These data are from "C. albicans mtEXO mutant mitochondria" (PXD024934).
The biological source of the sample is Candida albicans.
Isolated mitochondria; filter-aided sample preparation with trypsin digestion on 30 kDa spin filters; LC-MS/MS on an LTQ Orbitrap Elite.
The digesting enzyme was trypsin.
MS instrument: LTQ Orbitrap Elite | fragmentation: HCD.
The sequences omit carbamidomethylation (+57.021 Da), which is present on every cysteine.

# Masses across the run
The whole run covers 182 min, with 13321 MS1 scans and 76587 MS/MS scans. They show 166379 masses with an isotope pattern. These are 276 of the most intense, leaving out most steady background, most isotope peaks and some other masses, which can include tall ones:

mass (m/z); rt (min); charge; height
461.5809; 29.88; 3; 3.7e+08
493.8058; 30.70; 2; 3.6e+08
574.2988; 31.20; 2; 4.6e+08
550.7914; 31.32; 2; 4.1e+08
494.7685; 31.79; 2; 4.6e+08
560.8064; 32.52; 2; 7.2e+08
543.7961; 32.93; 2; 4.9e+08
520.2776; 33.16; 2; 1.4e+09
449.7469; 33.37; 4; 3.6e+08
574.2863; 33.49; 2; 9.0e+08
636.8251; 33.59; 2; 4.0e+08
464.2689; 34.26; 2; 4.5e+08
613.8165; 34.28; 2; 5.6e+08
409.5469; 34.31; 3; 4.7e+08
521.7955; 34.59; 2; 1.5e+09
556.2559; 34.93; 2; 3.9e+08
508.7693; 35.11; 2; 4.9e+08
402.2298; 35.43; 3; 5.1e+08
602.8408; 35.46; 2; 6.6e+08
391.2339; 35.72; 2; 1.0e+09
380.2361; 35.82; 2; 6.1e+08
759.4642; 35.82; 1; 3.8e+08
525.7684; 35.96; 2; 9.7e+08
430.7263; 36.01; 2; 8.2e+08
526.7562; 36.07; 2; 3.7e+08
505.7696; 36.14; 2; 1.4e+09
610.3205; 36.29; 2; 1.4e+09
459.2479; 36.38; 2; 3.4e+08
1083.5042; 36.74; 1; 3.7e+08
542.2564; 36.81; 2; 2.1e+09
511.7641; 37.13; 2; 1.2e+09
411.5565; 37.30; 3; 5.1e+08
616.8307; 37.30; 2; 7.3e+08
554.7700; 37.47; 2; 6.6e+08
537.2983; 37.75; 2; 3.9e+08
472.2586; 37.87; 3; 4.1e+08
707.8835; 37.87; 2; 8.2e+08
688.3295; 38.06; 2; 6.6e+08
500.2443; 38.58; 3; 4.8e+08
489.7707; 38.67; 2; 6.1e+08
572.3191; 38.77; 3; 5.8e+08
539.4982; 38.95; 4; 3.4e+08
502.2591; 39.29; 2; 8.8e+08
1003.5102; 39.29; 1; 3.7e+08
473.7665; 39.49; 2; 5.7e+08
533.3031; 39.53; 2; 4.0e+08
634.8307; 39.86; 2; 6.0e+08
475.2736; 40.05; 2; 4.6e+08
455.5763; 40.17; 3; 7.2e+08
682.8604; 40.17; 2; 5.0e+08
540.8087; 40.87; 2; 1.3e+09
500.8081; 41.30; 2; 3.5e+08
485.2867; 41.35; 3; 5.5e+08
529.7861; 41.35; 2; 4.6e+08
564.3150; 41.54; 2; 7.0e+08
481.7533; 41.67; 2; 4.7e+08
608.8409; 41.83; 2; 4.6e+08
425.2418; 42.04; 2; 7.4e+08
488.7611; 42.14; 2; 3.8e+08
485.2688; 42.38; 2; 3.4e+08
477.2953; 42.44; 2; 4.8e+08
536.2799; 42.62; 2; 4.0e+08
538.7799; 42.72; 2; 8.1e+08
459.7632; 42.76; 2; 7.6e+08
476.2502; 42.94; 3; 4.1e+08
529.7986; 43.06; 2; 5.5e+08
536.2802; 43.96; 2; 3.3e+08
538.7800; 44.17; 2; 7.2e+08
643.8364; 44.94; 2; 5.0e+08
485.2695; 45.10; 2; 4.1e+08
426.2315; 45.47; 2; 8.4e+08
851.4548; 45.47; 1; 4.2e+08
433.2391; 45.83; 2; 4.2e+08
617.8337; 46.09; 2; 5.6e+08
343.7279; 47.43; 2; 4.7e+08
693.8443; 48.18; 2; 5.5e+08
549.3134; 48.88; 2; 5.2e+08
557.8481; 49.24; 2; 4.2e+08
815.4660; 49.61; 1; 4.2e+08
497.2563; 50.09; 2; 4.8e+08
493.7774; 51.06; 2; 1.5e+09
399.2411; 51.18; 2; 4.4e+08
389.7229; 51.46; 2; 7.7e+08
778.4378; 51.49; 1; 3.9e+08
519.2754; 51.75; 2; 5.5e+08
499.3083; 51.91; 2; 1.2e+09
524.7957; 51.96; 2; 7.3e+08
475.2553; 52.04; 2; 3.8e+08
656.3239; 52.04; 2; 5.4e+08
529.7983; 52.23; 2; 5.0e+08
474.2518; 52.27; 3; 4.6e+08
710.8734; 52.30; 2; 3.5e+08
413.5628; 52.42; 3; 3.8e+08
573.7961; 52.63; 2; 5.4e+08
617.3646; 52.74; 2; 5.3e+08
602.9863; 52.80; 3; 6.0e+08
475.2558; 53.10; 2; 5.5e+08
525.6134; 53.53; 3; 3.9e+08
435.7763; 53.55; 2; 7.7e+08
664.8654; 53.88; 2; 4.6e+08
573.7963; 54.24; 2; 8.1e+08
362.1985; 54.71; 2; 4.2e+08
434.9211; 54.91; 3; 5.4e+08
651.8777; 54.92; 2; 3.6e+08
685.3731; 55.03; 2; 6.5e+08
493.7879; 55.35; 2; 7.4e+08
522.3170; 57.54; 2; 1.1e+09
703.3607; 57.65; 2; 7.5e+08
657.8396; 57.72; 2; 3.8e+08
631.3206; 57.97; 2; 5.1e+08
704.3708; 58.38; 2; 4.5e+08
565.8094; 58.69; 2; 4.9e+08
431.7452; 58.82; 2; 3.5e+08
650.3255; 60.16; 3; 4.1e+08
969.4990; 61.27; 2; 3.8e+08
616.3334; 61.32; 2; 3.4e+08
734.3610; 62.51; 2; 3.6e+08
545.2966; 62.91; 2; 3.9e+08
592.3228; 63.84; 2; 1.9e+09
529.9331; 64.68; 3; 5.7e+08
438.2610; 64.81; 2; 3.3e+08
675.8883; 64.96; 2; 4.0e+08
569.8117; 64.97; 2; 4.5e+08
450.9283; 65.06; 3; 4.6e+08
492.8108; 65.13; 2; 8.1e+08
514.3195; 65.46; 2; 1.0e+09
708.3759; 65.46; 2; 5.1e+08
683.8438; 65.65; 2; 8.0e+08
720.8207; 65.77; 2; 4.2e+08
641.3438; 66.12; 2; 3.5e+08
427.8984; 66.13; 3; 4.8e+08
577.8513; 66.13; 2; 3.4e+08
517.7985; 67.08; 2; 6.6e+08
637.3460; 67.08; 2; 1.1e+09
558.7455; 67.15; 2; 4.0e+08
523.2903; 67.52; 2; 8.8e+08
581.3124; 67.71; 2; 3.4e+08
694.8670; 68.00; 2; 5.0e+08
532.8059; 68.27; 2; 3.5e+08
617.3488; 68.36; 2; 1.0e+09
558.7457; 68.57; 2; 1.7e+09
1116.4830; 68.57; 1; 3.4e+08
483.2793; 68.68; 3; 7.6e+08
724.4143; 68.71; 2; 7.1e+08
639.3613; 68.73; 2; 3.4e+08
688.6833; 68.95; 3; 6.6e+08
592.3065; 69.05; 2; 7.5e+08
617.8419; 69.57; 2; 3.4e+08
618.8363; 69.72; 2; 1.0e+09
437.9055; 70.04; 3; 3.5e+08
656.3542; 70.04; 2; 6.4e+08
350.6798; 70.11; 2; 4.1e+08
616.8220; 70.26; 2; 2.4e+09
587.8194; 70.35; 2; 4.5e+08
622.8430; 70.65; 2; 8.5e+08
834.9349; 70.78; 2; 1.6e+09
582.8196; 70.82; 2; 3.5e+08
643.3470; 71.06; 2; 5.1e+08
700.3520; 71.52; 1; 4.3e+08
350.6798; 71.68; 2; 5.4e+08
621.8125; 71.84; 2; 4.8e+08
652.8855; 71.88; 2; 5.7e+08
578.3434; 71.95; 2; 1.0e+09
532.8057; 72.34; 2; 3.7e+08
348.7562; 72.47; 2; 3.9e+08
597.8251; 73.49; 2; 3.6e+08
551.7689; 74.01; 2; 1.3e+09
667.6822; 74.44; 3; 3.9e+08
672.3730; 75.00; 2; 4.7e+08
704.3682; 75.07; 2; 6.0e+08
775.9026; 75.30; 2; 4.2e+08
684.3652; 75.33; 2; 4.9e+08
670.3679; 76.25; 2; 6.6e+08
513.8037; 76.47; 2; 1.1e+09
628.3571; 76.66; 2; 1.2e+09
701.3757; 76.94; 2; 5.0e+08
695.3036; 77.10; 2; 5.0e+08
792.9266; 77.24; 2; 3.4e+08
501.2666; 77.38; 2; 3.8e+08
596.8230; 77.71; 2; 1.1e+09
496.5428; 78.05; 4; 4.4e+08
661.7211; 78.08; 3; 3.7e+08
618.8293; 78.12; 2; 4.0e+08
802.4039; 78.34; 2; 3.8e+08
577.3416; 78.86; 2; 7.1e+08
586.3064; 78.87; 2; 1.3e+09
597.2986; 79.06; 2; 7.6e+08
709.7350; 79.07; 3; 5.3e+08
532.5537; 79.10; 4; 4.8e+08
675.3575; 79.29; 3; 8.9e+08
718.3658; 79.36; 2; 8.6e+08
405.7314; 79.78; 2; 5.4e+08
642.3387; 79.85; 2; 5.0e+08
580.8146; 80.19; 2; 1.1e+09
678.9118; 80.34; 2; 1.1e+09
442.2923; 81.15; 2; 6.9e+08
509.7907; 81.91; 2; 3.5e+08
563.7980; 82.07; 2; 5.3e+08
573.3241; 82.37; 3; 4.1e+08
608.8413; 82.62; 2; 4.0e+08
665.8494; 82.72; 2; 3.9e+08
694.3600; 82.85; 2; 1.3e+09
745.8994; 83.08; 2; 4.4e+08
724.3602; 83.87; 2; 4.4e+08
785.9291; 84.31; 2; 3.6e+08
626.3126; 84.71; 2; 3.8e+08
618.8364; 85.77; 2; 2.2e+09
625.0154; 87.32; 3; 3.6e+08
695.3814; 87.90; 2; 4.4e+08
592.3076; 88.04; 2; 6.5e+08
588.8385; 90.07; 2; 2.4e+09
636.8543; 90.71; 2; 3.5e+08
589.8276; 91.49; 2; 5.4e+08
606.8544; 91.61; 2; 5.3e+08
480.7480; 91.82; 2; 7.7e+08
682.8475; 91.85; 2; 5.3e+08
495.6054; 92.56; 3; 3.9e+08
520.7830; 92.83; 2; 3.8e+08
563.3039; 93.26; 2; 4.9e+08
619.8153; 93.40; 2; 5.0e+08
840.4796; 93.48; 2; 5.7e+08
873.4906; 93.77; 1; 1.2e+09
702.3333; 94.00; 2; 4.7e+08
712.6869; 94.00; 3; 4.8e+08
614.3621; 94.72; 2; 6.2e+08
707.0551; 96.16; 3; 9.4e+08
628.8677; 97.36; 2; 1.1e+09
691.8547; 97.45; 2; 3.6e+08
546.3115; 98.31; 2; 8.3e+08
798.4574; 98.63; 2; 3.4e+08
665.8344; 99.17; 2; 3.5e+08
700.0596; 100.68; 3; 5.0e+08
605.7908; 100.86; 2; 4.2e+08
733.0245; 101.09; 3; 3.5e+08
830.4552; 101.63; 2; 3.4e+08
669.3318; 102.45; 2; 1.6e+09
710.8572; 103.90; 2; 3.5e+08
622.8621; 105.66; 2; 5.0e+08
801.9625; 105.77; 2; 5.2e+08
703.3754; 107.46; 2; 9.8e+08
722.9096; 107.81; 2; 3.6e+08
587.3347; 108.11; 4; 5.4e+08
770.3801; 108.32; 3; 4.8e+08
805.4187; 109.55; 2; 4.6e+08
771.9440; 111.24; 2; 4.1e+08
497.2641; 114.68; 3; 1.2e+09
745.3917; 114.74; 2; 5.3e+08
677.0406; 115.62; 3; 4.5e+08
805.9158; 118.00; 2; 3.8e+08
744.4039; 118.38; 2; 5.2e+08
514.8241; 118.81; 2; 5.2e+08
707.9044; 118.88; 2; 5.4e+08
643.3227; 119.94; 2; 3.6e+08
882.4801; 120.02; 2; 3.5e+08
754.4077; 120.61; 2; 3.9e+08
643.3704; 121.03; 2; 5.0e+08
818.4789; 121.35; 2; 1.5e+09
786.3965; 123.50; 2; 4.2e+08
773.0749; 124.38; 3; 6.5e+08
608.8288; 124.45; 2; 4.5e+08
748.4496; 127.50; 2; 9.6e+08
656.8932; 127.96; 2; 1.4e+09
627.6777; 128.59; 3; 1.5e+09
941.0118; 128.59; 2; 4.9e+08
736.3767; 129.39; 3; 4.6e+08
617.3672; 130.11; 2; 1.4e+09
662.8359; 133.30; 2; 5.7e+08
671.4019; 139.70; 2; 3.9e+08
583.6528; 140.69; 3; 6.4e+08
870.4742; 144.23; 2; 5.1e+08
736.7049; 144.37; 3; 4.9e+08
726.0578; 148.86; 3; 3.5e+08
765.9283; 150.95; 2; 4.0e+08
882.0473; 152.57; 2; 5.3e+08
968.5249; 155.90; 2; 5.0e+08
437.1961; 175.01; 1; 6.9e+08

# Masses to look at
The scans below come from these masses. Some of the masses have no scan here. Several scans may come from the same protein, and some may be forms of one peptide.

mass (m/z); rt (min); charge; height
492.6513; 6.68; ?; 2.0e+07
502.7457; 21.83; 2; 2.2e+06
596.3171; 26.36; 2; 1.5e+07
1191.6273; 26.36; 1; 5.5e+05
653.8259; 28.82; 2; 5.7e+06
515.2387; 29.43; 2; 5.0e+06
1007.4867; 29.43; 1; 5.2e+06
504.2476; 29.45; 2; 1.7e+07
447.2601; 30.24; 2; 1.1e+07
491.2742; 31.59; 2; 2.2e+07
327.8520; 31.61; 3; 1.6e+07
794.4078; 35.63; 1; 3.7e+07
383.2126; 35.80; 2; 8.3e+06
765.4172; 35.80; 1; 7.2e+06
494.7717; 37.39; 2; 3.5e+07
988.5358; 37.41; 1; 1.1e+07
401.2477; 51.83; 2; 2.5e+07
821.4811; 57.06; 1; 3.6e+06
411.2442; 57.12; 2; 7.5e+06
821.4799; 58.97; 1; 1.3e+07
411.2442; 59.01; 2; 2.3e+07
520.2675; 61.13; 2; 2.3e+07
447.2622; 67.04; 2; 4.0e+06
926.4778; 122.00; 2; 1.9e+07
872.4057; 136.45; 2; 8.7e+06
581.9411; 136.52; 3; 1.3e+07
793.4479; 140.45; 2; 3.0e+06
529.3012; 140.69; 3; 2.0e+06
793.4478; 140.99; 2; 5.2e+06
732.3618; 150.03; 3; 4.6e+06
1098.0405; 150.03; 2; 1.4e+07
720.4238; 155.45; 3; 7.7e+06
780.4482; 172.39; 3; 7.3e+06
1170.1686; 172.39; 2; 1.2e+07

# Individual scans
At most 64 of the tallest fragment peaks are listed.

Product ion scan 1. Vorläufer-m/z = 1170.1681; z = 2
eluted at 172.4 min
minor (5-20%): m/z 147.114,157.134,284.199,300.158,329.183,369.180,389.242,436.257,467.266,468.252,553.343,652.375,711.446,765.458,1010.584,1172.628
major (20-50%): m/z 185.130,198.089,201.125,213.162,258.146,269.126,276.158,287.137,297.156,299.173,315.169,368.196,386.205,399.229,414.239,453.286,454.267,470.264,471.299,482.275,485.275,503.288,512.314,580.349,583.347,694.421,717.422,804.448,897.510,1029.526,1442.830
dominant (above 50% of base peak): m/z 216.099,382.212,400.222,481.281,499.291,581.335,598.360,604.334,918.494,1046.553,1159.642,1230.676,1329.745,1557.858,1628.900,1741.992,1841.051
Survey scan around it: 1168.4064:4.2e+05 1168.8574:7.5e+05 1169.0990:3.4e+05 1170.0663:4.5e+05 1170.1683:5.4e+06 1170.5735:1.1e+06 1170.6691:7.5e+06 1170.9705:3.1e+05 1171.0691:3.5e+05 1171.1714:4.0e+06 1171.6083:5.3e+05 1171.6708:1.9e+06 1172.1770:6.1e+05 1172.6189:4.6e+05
Sequence: LANTVVIADIVALQNSITNLEK
Confidence in the match: 99%
Assignments:
m/z 1230.676: y(11)
m/z 481.281: b(5)-H2O
m/z 382.212: b(4)-H2O
m/z 499.291: b(5)
m/z 1628.900: y(15)
m/z 604.334: y(5)
m/z 1329.745: y(12)
m/z 1841.051: y(17)
m/z 400.222: b(4)
m/z 581.335: b(6)-NH3
m/z 1159.642: y(10)
m/z 598.360: b(6)
m/z 1741.992: y(16)
m/z 1046.553: y(9)
m/z 918.494: y(8)
m/z 216.099: NT internal
m/z 1557.858: y(14)
m/z 580.349: b(6)-H2O
m/z 198.089: NT-H2O internal
m/z 269.126: ANT-H2O internal
m/z 299.173: b(3)
m/z 804.448: y(7)
m/z 694.421: b(7)-NH3
m/z 185.130: b(2)
m/z 897.510: b(9)
m/z 386.205: ANTV internal
m/z 471.299: a(5)
m/z 315.169: NTV internal
m/z 297.156: NTV-H2O internal
m/z 503.288: y(4)
m/z 399.229: VIAD internal
m/z 201.125: TV internal
m/z 1029.526: y(9)-NH3
m/z 1442.830: y(13)
m/z 258.146: y(2)-H2O
m/z 485.275: y(4)-H2O
m/z 213.162: VI internal
m/z 287.137: ANT internal
m/z 414.239: NTVV internal
m/z 717.422: y(6)
m/z 276.158: y(2)
m/z 284.199: VIA internal
m/z 157.134: a(2)
m/z 389.242: y(3)
m/z 711.446: b(7)
m/z 329.183: ITN internal
m/z 147.114: y(1)
m/z 765.458: b(8)-NH3
m/z 300.158: IAD internal

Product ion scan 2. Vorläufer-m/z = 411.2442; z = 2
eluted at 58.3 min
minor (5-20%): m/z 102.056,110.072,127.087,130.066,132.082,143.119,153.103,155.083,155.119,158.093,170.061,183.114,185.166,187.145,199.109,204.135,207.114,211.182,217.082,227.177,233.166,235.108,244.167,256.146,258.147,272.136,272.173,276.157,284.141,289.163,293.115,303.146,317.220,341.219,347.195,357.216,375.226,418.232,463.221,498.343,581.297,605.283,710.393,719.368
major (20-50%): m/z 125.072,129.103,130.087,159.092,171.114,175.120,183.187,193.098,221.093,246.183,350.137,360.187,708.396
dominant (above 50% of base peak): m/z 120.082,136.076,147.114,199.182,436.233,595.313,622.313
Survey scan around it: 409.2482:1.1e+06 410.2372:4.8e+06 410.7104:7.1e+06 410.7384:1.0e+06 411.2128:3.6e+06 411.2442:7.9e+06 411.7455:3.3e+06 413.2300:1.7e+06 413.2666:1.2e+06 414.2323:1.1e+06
Sequence: LLGYEVK
Confidence in the match: 98%
Assignments:
m/z 136.076: immonium Y
m/z 199.182: a(2)
m/z 595.313: y(5)
m/z 147.114: y(1)
m/z 129.103: y(1)-H2O
m/z 350.137: GYE internal
m/z 246.183: y(2)
m/z 130.087: y(1)-NH3
m/z 708.396: y(6)
m/z 357.216: y(3)-H2O
m/z 102.056: immonium E
m/z 463.221: LGYE internal
m/z 375.226: y(3)
m/z 227.177: b(2)

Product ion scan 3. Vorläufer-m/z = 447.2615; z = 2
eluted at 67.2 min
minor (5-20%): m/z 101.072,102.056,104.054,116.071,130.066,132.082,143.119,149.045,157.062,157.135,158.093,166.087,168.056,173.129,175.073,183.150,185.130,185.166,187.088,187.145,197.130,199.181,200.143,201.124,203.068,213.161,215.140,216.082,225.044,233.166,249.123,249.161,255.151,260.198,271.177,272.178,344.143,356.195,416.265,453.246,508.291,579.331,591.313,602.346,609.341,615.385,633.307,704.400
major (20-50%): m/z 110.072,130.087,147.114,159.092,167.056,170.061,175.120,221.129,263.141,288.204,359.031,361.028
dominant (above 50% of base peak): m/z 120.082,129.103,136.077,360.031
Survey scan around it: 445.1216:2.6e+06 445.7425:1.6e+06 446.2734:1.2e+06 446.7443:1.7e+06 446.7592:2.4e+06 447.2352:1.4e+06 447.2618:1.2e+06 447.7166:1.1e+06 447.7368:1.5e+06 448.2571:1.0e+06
Sequence: KAASEFIK
Confidence in the match: 85%
Assignments:
m/z 120.082: immonium F
m/z 129.103: y(1)-H2O
m/z 147.114: y(1)
m/z 130.087: y(1)-NH3
m/z 200.143: b(2)
m/z 102.056: immonium E
m/z 260.198: y(2)
m/z 271.177: b(3)

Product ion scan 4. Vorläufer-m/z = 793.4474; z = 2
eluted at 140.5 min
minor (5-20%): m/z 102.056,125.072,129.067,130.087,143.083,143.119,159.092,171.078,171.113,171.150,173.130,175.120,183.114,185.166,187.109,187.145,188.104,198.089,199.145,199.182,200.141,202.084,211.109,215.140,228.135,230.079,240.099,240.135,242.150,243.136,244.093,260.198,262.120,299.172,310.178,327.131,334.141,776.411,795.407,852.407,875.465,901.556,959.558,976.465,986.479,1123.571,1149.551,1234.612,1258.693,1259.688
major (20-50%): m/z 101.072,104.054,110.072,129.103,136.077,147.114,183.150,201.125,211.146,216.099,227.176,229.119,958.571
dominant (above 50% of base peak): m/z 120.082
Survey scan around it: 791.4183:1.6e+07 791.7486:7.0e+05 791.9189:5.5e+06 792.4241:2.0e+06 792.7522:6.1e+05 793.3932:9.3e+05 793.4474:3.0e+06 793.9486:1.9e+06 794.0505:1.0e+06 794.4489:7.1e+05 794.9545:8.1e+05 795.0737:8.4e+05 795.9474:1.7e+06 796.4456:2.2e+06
Sequence: EVVSNVSAIINAIEK
Confidence in the match: 90%
Assignments:
m/z 201.125: a(2)
m/z 229.119: b(2)
m/z 129.103: y(1)-H2O
m/z 147.114: y(1)
m/z 958.571: y(9)
m/z 130.087: y(1)-NH3
m/z 102.056: a(1)
m/z 1259.688: y(12) 13C
m/z 310.178: b(3)-H2O
m/z 1258.693: y(12)
m/z 211.109: b(2)-H2O

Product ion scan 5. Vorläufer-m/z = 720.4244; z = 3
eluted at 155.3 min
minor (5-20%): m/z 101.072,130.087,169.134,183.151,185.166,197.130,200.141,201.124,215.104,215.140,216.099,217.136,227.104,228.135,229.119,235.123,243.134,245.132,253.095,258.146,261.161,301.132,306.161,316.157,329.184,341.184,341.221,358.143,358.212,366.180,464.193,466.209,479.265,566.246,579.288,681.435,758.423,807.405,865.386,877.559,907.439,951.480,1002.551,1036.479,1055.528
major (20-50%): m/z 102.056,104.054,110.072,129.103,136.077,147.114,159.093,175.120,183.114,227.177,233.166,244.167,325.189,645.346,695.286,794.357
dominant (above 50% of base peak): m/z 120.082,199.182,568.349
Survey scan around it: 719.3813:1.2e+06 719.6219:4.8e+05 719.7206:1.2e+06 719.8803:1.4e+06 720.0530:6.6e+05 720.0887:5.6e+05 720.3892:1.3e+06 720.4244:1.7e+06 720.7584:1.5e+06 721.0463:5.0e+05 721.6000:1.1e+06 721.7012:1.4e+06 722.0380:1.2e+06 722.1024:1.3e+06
Sequence: ILNWYILHDLPVIPINPK via the M+1 peak
Confidence in the match: 90%
Assignments:
m/z 199.182: a(2)
m/z 568.349: y(5)
m/z 110.072: immonium H
m/z 136.077: immonium Y
m/z 159.093: immonium W
m/z 129.103: y(1)-H2O
m/z 227.177: b(2)
m/z 244.167: y(2)
m/z 147.114: y(1)
m/z 325.189: PIN internal
m/z 877.559: y(8)
m/z 358.212: y(3)
m/z 130.087: y(1)-NH3
m/z 341.221: b(3)
m/z 681.435: y(6)
m/z 366.180: LHD internal
m/z 464.193: NWY internal
m/z 479.265: ILHD internal
m/z 341.184: y(3)-NH3

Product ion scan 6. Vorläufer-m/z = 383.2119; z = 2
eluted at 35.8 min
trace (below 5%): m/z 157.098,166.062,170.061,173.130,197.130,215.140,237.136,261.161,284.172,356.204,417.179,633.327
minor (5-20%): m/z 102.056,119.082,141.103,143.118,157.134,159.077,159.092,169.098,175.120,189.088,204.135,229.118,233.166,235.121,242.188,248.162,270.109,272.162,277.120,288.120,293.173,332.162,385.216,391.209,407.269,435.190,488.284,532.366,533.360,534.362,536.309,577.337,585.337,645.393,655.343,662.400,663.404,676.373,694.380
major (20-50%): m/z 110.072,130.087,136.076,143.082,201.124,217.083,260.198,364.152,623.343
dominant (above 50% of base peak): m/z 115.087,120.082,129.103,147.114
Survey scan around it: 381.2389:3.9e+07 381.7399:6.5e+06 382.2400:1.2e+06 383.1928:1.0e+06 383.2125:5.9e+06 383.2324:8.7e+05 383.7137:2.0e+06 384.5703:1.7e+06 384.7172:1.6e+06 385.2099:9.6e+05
Compared with scan 3, this peptide measures about 128.10 Da lighter. Recurring here: scan 3's y(1) and y(2). Moved by the same mass: that scan's b(3) to 143.082 (b(2) here).
Sequence: AASEFIK
Confidence in the match: 98%
Assignments:
m/z 115.087: a(2)
m/z 129.103: y(1)-H2O
m/z 147.114: y(1)
m/z 120.082: immonium F
m/z 217.083: SE internal
m/z 364.152: SEF internal
m/z 260.198: y(2)
m/z 623.343: y(5)
m/z 130.087: y(1)-NH3
m/z 143.082: b(2)
m/z 694.380: y(6)
m/z 407.269: y(3)
m/z 102.056: immonium E
m/z 233.166: FI-CO internal
m/z 288.120: ASE internal
m/z 270.109: ASE-H2O internal
m/z 189.088: SE-CO internal
m/z 435.190: ASEF internal
m/z 159.077: AS internal
m/z 536.309: y(4)
m/z 242.188: y(2)-H2O
m/z 277.120: EF internal
m/z 676.373: y(6)-H2O
m/z 261.161: FI internal

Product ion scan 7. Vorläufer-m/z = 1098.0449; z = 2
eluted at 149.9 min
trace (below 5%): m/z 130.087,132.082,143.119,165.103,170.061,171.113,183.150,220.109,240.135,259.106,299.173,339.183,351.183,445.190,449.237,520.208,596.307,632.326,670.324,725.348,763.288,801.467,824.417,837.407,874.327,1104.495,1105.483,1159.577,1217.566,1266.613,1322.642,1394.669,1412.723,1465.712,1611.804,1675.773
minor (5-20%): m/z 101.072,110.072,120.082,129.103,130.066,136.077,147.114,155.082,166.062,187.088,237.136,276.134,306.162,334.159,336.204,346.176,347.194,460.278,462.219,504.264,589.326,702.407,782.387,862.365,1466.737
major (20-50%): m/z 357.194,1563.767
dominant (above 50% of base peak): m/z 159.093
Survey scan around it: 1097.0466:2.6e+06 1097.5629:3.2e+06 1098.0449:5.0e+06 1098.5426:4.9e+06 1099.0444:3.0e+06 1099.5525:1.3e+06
Sequence: GLWFQPGSYDNEVLELAEK
Confidence in the match: 99%
Assignments:
m/z 159.093: immonium W
m/z 1563.767: y(14)
m/z 357.194: b(3)
m/z 129.103: y(1)-H2O
m/z 120.082: immonium F
m/z 306.162: WF-CO internal
m/z 782.387: y(14)^2
m/z 702.407: y(6)
m/z 504.264: b(4)
m/z 136.077: immonium Y
m/z 347.194: y(3)
m/z 334.159: WF internal
m/z 276.134: FQ internal
m/z 462.219: WFQ internal
m/z 147.114: y(1)
m/z 460.278: y(4)
m/z 101.072: immonium Q
m/z 589.326: y(5)
m/z 155.082: PG internal
m/z 171.113: b(2)
m/z 1159.577: y(10)
m/z 725.348: y(13)-NH3^2
m/z 837.407: y(15)-H2O^2
m/z 801.467: y(7)
m/z 520.208: PGSYD internal
m/z 143.119: a(2)
m/z 130.087: y(1)-NH3
m/z 1322.642: y(11)
m/z 632.326: b(5)
m/z 339.183: b(3)-H2O

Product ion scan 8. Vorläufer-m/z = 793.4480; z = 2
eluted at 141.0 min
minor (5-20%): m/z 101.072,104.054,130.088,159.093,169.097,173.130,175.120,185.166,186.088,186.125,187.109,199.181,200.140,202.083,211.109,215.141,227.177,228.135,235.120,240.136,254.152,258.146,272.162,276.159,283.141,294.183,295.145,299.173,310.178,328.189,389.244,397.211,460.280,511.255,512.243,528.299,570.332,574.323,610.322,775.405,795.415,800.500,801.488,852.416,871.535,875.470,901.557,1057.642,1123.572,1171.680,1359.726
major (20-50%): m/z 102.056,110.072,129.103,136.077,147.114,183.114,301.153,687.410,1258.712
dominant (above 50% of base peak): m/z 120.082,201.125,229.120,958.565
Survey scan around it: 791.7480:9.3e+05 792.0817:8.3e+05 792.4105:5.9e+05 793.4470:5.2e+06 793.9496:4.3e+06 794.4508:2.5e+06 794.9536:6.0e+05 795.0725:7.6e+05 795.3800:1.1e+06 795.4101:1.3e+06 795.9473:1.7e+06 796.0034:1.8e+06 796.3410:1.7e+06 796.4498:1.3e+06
Same precursor as scan 4. Shared peaks include scan 4's b(2), y(1), y(9) and y(12).
Sequence: EVVSNVSAIINAIEK
Confidence in the match: 99%
Assignments:
m/z 201.125: a(2)
m/z 229.120: b(2)
m/z 958.565: y(9)
m/z 129.103: y(1)-H2O
m/z 147.114: y(1)
m/z 1258.712: y(12)
m/z 687.410: y(6)
m/z 301.153: VSN internal
m/z 102.056: a(1)
m/z 574.323: y(5)
m/z 871.535: y(8)
m/z 310.178: b(3)-H2O
m/z 202.083: SN internal
m/z 211.109: b(2)-H2O
m/z 299.173: INA internal
m/z 227.177: II internal
m/z 130.088: y(1)-NH3
m/z 199.181: II-CO internal
m/z 186.088: NA internal
m/z 511.255: b(5)-H2O
m/z 187.109: VS internal
m/z 1171.680: y(11)
m/z 1057.642: y(10)
m/z 228.135: IN internal
m/z 800.500: y(7)
m/z 258.146: y(2)-H2O
m/z 276.159: y(2)
m/z 283.141: VSN-H2O internal
m/z 460.280: y(4)
m/z 328.189: b(3)
m/z 610.322: b(6)-H2O
m/z 397.211: b(4)-H2O
m/z 272.162: SAI internal
m/z 389.244: y(3)
m/z 200.140: IN-CO internal
m/z 254.152: SAI-H2O internal
m/z 169.097: VS-H2O internal
m/z 512.243: b(5)-NH3

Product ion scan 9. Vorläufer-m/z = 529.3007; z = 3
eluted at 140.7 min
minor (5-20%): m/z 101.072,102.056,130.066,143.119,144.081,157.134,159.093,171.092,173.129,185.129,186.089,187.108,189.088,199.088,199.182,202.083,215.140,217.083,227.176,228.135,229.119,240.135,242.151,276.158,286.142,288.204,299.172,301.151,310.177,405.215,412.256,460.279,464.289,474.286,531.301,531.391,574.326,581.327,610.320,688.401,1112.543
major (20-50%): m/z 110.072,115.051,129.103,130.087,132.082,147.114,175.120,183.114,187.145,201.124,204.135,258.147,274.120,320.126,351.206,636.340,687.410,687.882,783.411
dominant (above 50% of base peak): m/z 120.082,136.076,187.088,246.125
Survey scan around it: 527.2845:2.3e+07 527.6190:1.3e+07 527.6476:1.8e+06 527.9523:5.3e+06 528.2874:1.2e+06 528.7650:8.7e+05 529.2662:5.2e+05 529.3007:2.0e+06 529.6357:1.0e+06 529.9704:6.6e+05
Same neutral mass as scan 8, in a different charge state and at about the same time. The peaks in common include that scan's b(2), y(1), y(2), y(4), y(5) and y(6).
Sequence: EVVSNVSAIINAIEK
Confidence in the match: 90%
Assignments:
m/z 129.103: y(1)-H2O
m/z 147.114: y(1)
m/z 201.124: a(2)
m/z 687.410: y(6)
m/z 258.147: y(2)-H2O
m/z 130.087: y(1)-NH3
m/z 229.119: b(2)
m/z 574.326: y(5)
m/z 276.158: y(2)
m/z 102.056: a(1)
m/z 460.279: y(4)
m/z 310.177: b(3)-H2O
m/z 610.320: b(6)-H2O

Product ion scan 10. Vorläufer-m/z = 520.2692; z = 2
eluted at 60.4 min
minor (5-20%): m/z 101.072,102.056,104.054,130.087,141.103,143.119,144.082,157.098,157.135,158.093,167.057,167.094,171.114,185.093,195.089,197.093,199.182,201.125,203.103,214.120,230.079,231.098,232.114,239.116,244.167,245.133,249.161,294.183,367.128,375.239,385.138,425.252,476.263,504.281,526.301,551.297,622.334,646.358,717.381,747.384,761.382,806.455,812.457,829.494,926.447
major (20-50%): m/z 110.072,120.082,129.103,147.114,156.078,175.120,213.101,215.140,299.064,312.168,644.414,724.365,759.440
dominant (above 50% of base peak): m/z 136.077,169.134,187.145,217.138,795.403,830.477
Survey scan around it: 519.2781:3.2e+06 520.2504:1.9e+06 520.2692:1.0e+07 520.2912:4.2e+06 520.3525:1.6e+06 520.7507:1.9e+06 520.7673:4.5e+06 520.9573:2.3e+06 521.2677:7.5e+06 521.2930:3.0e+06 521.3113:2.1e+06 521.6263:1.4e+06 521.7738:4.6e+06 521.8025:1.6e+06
Sequence: LMAGYELSR
Confidence in the match: 99%
Assignments:
m/z 795.403: y(7)
m/z 136.077: immonium Y
m/z 217.138: a(2)
m/z 175.120: y(1)
m/z 724.365: y(6)
m/z 245.133: b(2)
m/z 926.447: y(8)
m/z 104.054: immonium M
m/z 102.056: immonium E
m/z 375.239: y(3)
m/z 158.093: y(1)-NH3
m/z 504.281: y(4)

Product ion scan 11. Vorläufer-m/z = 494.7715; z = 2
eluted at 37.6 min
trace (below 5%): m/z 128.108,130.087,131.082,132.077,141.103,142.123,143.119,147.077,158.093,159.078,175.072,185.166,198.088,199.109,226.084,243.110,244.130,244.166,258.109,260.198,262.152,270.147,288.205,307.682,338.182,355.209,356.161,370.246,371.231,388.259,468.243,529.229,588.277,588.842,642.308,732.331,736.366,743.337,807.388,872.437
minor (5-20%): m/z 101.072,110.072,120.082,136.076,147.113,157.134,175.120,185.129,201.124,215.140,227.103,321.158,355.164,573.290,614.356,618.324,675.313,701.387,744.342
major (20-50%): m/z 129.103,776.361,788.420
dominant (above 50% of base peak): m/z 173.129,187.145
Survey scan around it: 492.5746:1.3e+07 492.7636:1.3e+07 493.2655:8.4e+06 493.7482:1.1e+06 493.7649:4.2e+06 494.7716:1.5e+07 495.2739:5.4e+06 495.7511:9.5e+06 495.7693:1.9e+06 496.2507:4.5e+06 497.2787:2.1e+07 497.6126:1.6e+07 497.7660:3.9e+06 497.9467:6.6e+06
Sequence: SLSSPEQIK
Confidence in the match: 99%
Assignments:
m/z 173.129: a(2)
m/z 129.103: y(1)-H2O
m/z 788.420: y(7)
m/z 201.124: b(2)
m/z 614.356: y(5)
m/z 355.164: PEQ internal
m/z 101.072: immonium Q
m/z 147.113: y(1)
m/z 701.387: y(6)
m/z 307.682: y(5)^2
m/z 130.087: y(1)-NH3
m/z 270.147: b(3)-H2O
m/z 388.259: y(3)
m/z 371.231: y(3)-NH3
m/z 370.246: y(3)-H2O
m/z 260.198: y(2)

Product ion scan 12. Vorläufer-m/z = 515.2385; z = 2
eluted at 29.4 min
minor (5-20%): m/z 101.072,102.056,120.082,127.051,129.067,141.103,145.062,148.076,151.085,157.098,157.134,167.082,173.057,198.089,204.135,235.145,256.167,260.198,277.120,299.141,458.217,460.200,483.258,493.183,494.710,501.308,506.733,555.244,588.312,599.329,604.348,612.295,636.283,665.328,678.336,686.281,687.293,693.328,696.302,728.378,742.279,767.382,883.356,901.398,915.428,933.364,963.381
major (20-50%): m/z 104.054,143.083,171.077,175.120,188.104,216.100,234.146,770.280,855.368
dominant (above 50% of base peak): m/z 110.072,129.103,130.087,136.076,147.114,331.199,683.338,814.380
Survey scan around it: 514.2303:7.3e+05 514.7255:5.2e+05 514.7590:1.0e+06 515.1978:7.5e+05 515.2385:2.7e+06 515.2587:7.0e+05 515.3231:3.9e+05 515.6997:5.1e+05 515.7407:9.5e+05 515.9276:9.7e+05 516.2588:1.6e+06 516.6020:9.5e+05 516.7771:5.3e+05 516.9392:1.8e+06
Sequence: NTMAESGGLK plus a sodium ion in place of a proton (+21.982 Da), site not determined
Confidence in the match: 90%
Assignments:
m/z 129.103: y(1)-H2O
m/z 147.114: y(1)
m/z 130.087: y(1)-NH3
m/z 814.380: y(8)
m/z 683.338: y(7)
m/z 188.104: a(2)
m/z 216.100: b(2)
m/z 770.280: b(8)
m/z 104.054: immonium M
m/z 260.198: y(2)
m/z 742.279: a(8)
m/z 198.089: b(2)-H2O
m/z 915.428: y(9)
m/z 458.217: y(9)^2
m/z 665.328: y(7)-H2O
m/z 612.295: y(6)

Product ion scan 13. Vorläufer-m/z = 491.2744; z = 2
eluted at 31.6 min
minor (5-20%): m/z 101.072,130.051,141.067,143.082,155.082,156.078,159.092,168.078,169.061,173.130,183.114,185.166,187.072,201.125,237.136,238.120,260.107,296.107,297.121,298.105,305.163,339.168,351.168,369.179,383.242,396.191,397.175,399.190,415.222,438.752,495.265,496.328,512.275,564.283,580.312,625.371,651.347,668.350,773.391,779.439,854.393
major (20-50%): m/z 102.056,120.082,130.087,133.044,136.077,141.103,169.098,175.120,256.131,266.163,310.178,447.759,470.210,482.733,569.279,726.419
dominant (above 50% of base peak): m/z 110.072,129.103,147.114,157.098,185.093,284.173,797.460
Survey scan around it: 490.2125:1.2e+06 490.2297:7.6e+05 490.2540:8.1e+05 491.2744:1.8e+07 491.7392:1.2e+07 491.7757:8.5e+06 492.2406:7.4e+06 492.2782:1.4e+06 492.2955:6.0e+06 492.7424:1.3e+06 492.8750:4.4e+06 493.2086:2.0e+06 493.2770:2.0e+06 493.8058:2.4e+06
Sequence: SPATELVHK
Confidence in the match: 99%
Assignments:
m/z 157.098: a(2)
m/z 110.072: immonium H
m/z 284.173: y(2)
m/z 185.093: b(2)
m/z 797.460: y(7)
m/z 147.114: y(1)
m/z 129.103: y(1)-H2O
m/z 726.419: y(6)
m/z 130.087: y(1)-NH3
m/z 447.759: y(8)^2
m/z 266.163: y(2)-H2O
m/z 102.056: immonium E
m/z 169.098: PA internal
m/z 256.131: b(3)
m/z 141.103: PA-CO internal
m/z 438.752: y(8)-H2O^2
m/z 625.371: y(5)
m/z 238.120: b(3)-H2O
m/z 496.328: y(4)
m/z 383.242: y(3)
m/z 415.222: ATEL internal
m/z 512.275: PATEL internal
m/z 399.190: PATE internal
m/z 779.439: y(7)-H2O
m/z 237.136: VH internal
m/z 339.168: b(4)-H2O

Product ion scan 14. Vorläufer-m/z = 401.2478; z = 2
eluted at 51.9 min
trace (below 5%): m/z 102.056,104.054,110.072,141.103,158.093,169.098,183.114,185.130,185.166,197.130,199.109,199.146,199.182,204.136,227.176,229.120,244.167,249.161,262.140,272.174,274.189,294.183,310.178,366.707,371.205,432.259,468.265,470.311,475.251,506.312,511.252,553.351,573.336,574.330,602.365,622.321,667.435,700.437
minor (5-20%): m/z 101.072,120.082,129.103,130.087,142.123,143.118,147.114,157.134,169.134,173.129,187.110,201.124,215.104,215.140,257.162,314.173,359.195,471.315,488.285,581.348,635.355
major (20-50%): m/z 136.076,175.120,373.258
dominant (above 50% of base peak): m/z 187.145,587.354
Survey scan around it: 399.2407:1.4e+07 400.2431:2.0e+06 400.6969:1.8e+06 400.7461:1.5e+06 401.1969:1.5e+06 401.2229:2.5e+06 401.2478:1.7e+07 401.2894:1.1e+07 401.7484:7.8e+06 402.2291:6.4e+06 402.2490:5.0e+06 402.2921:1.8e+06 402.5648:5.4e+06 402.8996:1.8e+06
Sequence: TIVDVVR
Confidence in the match: 99%
Assignments:
m/z 187.145: a(2)
m/z 587.354: y(5)
m/z 175.120: y(1)
m/z 373.258: y(3)
m/z 488.285: y(4)
m/z 215.140: b(2)
m/z 187.110: VD-CO internal
m/z 257.162: y(2)-NH3
m/z 314.173: VDV internal
m/z 215.104: VD internal
m/z 294.183: y(5)^2
m/z 197.130: b(2)-H2O
m/z 158.093: y(1)-NH3
m/z 274.189: y(2)
m/z 199.146: VV internal
m/z 700.437: y(6)

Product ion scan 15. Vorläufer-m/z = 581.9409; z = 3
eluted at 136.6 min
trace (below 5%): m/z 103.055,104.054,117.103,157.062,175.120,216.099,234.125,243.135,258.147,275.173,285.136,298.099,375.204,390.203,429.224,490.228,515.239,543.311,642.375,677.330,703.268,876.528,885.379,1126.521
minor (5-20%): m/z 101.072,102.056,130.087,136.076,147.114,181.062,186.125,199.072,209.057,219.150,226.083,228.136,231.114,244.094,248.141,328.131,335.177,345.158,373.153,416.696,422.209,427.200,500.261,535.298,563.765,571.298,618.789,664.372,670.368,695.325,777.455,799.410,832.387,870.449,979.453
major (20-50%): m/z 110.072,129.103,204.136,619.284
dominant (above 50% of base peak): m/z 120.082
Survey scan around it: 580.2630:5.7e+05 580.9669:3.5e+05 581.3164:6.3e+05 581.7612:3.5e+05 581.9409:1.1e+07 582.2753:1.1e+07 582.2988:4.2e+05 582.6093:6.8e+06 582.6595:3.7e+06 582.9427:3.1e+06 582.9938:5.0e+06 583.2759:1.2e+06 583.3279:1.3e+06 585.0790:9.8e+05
Sequence: ENFVQFFHCISMGK
Confidence in the match: 99%
Assignments:
m/z 120.082: immonium F
m/z 204.136: y(2)
m/z 110.072: immonium H
m/z 129.103: y(1)-H2O
m/z 619.284: y(10)-NH3^2
m/z 102.056: a(1)
m/z 226.083: b(2)-H2O
m/z 147.114: y(1)
m/z 695.325: y(6)
m/z 422.209: y(4)
m/z 832.387: y(7)
m/z 244.094: b(2)
m/z 416.696: y(7)^2
m/z 618.789: y(10)-H2O^2
m/z 130.087: y(1)-NH3
m/z 373.153: b(3)-H2O
m/z 101.072: immonium Q
m/z 228.136: VQ internal
m/z 186.125: y(2)-H2O
m/z 979.453: y(8)
m/z 335.177: y(3)
m/z 563.765: y(9)^2
m/z 535.298: y(5)
m/z 375.204: FVQ internal
m/z 1126.521: y(9)
m/z 677.330: y(11)^2
m/z 490.228: b(4)
m/z 285.136: FH internal
m/z 104.054: immonium M
m/z 298.099: HC internal
m/z 216.099: a(2)
Probably mixed in: RGSQAAVEAVIEFLQK (3+), giving y(2) 275.173, b(4) 429.224, b(5) 500.261, b(6) 571.298, y(5) 664.372, b(7) 670.368, y(6) 777.455, b(8) 799.410, b(9) 870.449, y(7) 876.528

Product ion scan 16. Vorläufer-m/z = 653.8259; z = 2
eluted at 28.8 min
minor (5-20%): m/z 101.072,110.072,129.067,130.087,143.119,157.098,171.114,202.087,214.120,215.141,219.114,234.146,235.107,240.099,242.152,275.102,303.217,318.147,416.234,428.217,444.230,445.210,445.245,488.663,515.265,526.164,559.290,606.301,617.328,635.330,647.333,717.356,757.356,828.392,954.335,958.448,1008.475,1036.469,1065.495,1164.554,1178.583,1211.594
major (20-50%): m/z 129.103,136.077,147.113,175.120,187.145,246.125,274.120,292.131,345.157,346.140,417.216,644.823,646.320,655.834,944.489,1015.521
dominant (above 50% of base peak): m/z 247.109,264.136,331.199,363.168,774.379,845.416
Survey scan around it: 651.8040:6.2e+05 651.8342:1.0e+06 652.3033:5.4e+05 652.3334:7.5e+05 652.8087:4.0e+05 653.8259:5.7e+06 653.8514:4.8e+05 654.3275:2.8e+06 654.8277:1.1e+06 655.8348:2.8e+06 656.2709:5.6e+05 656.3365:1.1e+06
Sequence: QYAVAGASNNPSK
Confidence in the match: 99%
Assignments:
m/z 845.416: y(9)
m/z 264.136: a(2)
m/z 331.199: y(3)
m/z 774.379: y(8)
m/z 363.168: b(3)
m/z 292.131: b(2)
m/z 1015.521: y(11)
m/z 346.140: b(3)-NH3
m/z 345.157: b(3)-H2O
m/z 129.103: y(1)-H2O
m/z 274.120: b(2)-H2O
m/z 136.077: immonium Y
m/z 646.320: y(6)
m/z 147.113: y(1)
m/z 944.489: y(10)
m/z 644.823: precursor-H2O^2
m/z 275.102: b(2)-NH3
m/z 444.230: b(4)-H2O
m/z 101.072: a(1)
m/z 143.119: AV-CO internal
m/z 445.245: y(4)
m/z 171.114: AV internal
m/z 828.392: y(9)-NH3
m/z 234.146: y(2)
m/z 235.107: YA internal
m/z 445.210: b(4)-NH3
m/z 130.087: y(1)-NH3
m/z 717.356: y(7)
m/z 559.290: y(5)
m/z 515.265: b(5)-H2O
m/z 757.356: y(8)-NH3
m/z 958.448: b(10)-H2O
m/z 1178.583: y(12)
m/z 242.152: AVA internal
m/z 428.217: y(4)-NH3
m/z 129.067: AG internal

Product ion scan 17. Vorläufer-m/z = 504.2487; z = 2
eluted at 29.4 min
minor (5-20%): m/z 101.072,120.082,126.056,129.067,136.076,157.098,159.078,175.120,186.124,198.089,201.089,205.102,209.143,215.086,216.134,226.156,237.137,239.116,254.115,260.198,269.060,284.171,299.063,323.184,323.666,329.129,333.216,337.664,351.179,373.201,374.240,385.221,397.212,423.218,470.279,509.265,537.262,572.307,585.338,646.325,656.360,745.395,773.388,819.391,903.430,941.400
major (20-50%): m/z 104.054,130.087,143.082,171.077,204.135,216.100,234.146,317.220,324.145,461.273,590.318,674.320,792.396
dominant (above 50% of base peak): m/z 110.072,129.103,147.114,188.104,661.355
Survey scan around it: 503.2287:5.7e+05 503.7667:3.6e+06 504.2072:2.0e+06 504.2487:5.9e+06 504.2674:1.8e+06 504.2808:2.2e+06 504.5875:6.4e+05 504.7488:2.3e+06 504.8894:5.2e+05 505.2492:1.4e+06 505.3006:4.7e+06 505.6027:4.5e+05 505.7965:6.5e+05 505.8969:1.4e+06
Relative to scan 12, this peptide measures about 21.98 Da lighter. Recurring here: scan 12's b(2), y(1) and y(2). Shifted by that mass: that scan's y(6) to 590.318, y(7) to 661.355, y(8) to 792.396.
Sequence: NTMAESGGLK
Confidence in the match: 99%
Assignments:
m/z 129.103: y(1)-H2O
m/z 661.355: y(7)
m/z 147.114: y(1)
m/z 188.104: a(2)
m/z 792.396: y(8)
m/z 130.087: y(1)-NH3
m/z 461.273: y(5)
m/z 216.100: b(2)
m/z 317.220: y(3)
m/z 104.054: immonium M
m/z 590.318: y(6)
m/z 374.240: y(4)
m/z 198.089: b(2)-H2O
m/z 260.198: y(2)
m/z 329.129: b(3)-H2O
m/z 572.307: y(6)-H2O

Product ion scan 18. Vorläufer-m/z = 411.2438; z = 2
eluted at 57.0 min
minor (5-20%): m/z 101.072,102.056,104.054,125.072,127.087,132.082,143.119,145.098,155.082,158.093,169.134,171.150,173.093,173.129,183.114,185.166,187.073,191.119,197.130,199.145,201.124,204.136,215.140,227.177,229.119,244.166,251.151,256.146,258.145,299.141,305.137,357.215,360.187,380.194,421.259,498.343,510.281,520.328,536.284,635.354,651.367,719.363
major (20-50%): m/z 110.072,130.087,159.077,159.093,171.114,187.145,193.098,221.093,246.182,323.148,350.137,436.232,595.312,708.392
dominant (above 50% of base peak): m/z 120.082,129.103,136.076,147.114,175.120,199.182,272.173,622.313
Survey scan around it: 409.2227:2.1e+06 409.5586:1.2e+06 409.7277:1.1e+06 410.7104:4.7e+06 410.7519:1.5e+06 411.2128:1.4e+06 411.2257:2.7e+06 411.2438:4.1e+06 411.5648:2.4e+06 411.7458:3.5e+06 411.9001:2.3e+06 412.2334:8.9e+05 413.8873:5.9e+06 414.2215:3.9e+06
Same precursor as scan 2. Shared peaks include that scan's b(2), y(1), y(2), y(5) and y(6).
Sequence: LLGYEVK
Confidence in the match: 90%
Assignments:
m/z 136.076: immonium Y
m/z 199.182: a(2)
m/z 129.103: y(1)-H2O
m/z 147.114: y(1)
m/z 595.312: y(5)
m/z 350.137: GYE internal
m/z 246.182: y(2)
m/z 130.087: y(1)-NH3
m/z 708.392: y(6)
m/z 357.215: y(3)-H2O
m/z 102.056: immonium E
m/z 227.177: b(2)

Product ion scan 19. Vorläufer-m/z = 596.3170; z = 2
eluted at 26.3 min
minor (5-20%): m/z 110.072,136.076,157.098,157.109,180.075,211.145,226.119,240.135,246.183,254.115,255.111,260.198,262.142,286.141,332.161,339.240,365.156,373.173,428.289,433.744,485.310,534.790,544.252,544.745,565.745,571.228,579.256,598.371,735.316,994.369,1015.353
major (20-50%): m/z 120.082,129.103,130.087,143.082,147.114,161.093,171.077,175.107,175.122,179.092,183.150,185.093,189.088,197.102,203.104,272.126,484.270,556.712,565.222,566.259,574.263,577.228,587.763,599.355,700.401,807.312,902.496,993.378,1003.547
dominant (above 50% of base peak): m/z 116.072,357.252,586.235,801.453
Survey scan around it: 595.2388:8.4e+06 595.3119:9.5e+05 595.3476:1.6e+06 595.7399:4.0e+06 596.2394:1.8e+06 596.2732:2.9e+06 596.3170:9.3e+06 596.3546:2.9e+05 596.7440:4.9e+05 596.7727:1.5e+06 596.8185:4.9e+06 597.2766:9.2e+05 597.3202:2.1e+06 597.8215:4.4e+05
Sequence: STTTTTNGAPIK
Confidence in the match: 99%
Assignments:
m/z 357.252: y(3)
m/z 801.453: y(8)
m/z 147.114: y(1)
m/z 130.087: y(1)-NH3
m/z 161.093: a(2)
m/z 1003.547: y(10)
m/z 700.401: y(7)
m/z 902.496: y(9)
m/z 171.077: b(2)-H2O
m/z 189.088: b(2)
m/z 129.103: y(1)-H2O
m/z 272.126: b(3)-H2O
m/z 599.355: y(6)
m/z 428.289: y(4)
m/z 226.119: GAP internal
m/z 485.310: y(5)
m/z 373.173: b(4)-H2O
m/z 260.198: y(2)
m/z 262.142: a(3)
m/z 339.240: y(3)-H2O

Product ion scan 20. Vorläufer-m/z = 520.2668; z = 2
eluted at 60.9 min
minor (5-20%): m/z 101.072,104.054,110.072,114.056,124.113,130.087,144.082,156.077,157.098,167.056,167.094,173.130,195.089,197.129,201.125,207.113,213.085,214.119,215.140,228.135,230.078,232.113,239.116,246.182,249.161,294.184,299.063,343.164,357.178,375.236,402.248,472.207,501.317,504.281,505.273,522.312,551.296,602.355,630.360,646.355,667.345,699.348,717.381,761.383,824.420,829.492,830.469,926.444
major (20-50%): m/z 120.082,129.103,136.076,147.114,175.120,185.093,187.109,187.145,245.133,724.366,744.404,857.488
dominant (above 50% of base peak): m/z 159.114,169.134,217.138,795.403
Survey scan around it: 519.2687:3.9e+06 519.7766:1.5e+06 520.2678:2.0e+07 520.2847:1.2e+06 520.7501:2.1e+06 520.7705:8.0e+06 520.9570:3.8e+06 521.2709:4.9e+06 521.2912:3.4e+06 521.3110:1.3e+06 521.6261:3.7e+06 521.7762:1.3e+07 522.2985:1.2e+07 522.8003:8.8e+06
The same precursor as scan 10. Shared peaks include that scan's b(2), y(1), y(3), y(4), y(6), y(7) and y(8).
Sequence: LMAGYELSR
Confidence in the match: 99%
Assignments:
m/z 795.403: y(7)
m/z 217.138: a(2)
m/z 136.076: immonium Y
m/z 724.366: y(6)
m/z 175.120: y(1)
m/z 245.133: b(2)
m/z 926.444: y(8)
m/z 375.236: y(3)
m/z 104.054: immonium M
m/z 504.281: y(4)
m/z 667.345: y(5)

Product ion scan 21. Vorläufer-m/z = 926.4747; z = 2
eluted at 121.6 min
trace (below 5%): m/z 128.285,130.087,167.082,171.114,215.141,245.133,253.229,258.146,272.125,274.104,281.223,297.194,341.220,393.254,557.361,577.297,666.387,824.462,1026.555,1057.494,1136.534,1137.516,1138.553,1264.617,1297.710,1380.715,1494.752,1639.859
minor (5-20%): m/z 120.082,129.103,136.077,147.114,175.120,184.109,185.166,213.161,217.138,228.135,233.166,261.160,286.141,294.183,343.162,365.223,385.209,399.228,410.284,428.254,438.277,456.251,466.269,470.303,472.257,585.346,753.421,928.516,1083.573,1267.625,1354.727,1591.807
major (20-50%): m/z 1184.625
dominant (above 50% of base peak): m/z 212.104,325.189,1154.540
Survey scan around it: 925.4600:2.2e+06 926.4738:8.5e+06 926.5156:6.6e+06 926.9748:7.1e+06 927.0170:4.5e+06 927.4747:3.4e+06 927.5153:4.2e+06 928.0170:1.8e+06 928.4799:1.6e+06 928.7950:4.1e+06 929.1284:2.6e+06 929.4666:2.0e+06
Sequence: IFPNLLPSTYESTVDR
Confidence in the match: 90%
Assignments:
m/z 1154.540: y(10)
m/z 325.189: PNL internal
m/z 438.277: PNLL internal
m/z 120.082: immonium F
m/z 1267.625: y(11)
m/z 175.120: y(1)
m/z 286.141: PST internal
m/z 136.077: immonium Y
m/z 233.166: a(2)
m/z 399.228: LPST internal
m/z 585.346: b(5)
m/z 261.160: b(2)
m/z 1591.807: y(14)
m/z 472.257: b(4)
m/z 1136.534: y(10)-H2O
m/z 1380.715: y(12)
m/z 577.297: y(5)
m/z 1137.516: y(10)-NH3
m/z 341.220: NLL internal
m/z 1057.494: y(9)
m/z 1494.752: y(13)

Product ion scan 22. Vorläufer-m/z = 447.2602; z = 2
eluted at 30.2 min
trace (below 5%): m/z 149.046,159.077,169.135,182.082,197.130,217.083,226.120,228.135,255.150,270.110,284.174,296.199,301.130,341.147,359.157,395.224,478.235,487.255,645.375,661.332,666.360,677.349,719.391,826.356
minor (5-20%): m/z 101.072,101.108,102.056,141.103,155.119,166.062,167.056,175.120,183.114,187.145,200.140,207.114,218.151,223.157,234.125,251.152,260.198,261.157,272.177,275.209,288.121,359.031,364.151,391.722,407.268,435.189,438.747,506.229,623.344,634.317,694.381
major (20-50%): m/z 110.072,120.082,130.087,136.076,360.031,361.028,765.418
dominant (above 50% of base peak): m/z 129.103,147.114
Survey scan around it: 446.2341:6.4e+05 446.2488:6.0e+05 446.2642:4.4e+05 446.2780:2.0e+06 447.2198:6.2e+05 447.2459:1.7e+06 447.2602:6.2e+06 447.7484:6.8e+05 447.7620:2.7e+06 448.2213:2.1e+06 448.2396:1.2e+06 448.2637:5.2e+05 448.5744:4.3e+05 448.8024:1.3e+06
Same precursor as scan 3, but 37 min earlier. Shared peaks include that scan's b(2), y(1) and y(2).
Sequence: KAASEFIK
Confidence in the match: 99%
Assignments:
m/z 129.103: y(1)-H2O
m/z 147.114: y(1)
m/z 130.087: y(1)-NH3
m/z 765.418: y(7)
m/z 120.082: immonium F
m/z 694.381: y(6)
m/z 200.140: b(2)
m/z 260.198: y(2)
m/z 634.317: b(6)
m/z 183.114: b(2)-NH3
m/z 435.189: ASEF internal
m/z 407.268: y(3)
m/z 438.747: precursor-NH3^2
m/z 102.056: immonium E
m/z 364.151: SEF internal
m/z 101.108: a(1)
m/z 288.121: ASE internal
m/z 623.344: y(5)
m/z 487.255: b(5)
m/z 270.110: ASE-H2O internal
m/z 359.157: AASE internal
m/z 677.349: y(6)-NH3

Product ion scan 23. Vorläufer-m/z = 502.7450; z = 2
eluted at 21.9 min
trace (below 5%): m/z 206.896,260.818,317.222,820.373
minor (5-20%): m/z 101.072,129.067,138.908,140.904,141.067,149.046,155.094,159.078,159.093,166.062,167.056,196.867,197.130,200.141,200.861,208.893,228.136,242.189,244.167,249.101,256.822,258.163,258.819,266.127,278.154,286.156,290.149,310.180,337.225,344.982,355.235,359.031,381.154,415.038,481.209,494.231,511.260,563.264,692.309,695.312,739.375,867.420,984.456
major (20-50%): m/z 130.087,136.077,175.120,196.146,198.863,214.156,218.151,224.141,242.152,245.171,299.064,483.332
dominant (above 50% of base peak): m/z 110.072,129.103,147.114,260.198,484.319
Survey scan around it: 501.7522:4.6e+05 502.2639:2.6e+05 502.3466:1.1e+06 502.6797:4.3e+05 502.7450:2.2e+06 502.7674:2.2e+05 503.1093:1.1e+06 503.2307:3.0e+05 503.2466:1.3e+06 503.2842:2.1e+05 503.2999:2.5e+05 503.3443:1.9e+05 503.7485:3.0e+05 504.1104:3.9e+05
Sequence: HQDISNYK
Confidence in the match: 99%
Assignments:
m/z 110.072: immonium H
m/z 129.103: y(1)-H2O
m/z 147.114: y(1)
m/z 136.077: immonium Y
m/z 130.087: y(1)-NH3
m/z 494.231: b(4)
m/z 310.180: y(2)
m/z 563.264: b(5)-H2O
m/z 266.127: b(2)
m/z 101.072: immonium Q
m/z 381.154: b(3)
m/z 867.420: y(7)
m/z 695.312: b(6)
m/z 249.101: b(2)-NH3
m/z 739.375: y(6)
m/z 511.260: y(4)

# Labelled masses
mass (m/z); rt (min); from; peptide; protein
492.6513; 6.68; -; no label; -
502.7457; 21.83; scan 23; HQDISNYK; CoA-binding domain-containing protein (Q5A3M0)
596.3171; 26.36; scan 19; STTTTTNGAPIK; Uncharacterized protein (Q5AGA8)
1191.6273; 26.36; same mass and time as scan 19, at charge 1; STTTTTNGAPIK; Uncharacterized protein (Q5AGA8)
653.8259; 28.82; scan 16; QYAVAGASNNPSK; CoA-binding domain-containing protein (Q5A3M0)
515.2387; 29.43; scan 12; NTMAESGGLK + a sodium ion in place of a proton (+21.982 Da) (site open); MRS7
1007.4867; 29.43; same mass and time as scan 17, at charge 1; NTMAESGGLK; MRS7
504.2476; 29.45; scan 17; NTMAESGGLK; MRS7
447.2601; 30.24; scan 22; KAASEFIK; MRS7
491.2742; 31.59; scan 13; SPATELVHK; MRS7
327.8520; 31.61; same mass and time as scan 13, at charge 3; SPATELVHK; MRS7
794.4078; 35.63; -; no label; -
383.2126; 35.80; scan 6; AASEFIK; MRS7
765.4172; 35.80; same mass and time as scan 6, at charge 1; AASEFIK; MRS7
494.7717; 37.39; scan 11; SLSSPEQIK; MRS7
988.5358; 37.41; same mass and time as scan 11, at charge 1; SLSSPEQIK; MRS7
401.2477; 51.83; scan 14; TIVDVVR; MRS7
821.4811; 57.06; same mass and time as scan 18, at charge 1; LLGYEVK; MRS7
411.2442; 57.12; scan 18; LLGYEVK; MRS7
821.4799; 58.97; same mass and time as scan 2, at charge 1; LLGYEVK; MRS7
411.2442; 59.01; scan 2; LLGYEVK; MRS7
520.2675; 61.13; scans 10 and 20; LMAGYELSR; MRS7
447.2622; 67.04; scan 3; KAASEFIK; MRS7
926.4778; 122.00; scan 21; IFPNLLPSTYESTVDR; MRS7
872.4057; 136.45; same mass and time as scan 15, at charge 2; ENFVQFFHCISMGK; MRS7
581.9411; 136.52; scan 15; ENFVQFFHCISMGK; MRS7
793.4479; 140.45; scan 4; EVVSNVSAIINAIEK; CoA-binding domain-containing protein (Q5A3M0)
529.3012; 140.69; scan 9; EVVSNVSAIINAIEK; CoA-binding domain-containing protein (Q5A3M0)
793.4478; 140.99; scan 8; EVVSNVSAIINAIEK; CoA-binding domain-containing protein (Q5A3M0)
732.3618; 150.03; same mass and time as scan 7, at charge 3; GLWFQPGSYDNEVLELAEK; CoA-binding domain-containing protein (Q5A3M0)
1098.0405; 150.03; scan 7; GLWFQPGSYDNEVLELAEK; CoA-binding domain-containing protein (Q5A3M0)
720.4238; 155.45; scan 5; ILNWYILHDLPVIPINPK via the M+1 peak; CoA-binding domain-containing protein (Q5A3M0)
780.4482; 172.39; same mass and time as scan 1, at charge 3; LANTVVIADIVALQNSITNLEK; Uncharacterized protein (Q5AGA8)
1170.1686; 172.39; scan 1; LANTVVIADIVALQNSITNLEK; Uncharacterized protein (Q5AGA8)

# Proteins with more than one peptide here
- Scans 1 and 19: 2 peptides of Uncharacterized protein (CAALFM_C502580WA, Q5AGA8). These scans cover residues 19-30 and 71-92 of its 101 residues.
- Scans 2, 3, 6, 10, 11, 12, 13, 14, 15, 17, 18, 20, 21 and 22: 10 peptides of Mrs7p (MRS7, A0A1D8PCG9). These scans cover residues 73-81, 91-99, 125-131, 140-148, 157-163, 186-201, 213-230 and 241-254 of its 508 residues.
- Scans 4, 5, 7, 8, 9, 16 and 23: 5 peptides of CoA-binding domain-containing protein (CAALFM_C112140WA, Q5A3M0). These scans cover residues 16-28, 33-50, 58-80 and 117-135 of its 162 residues.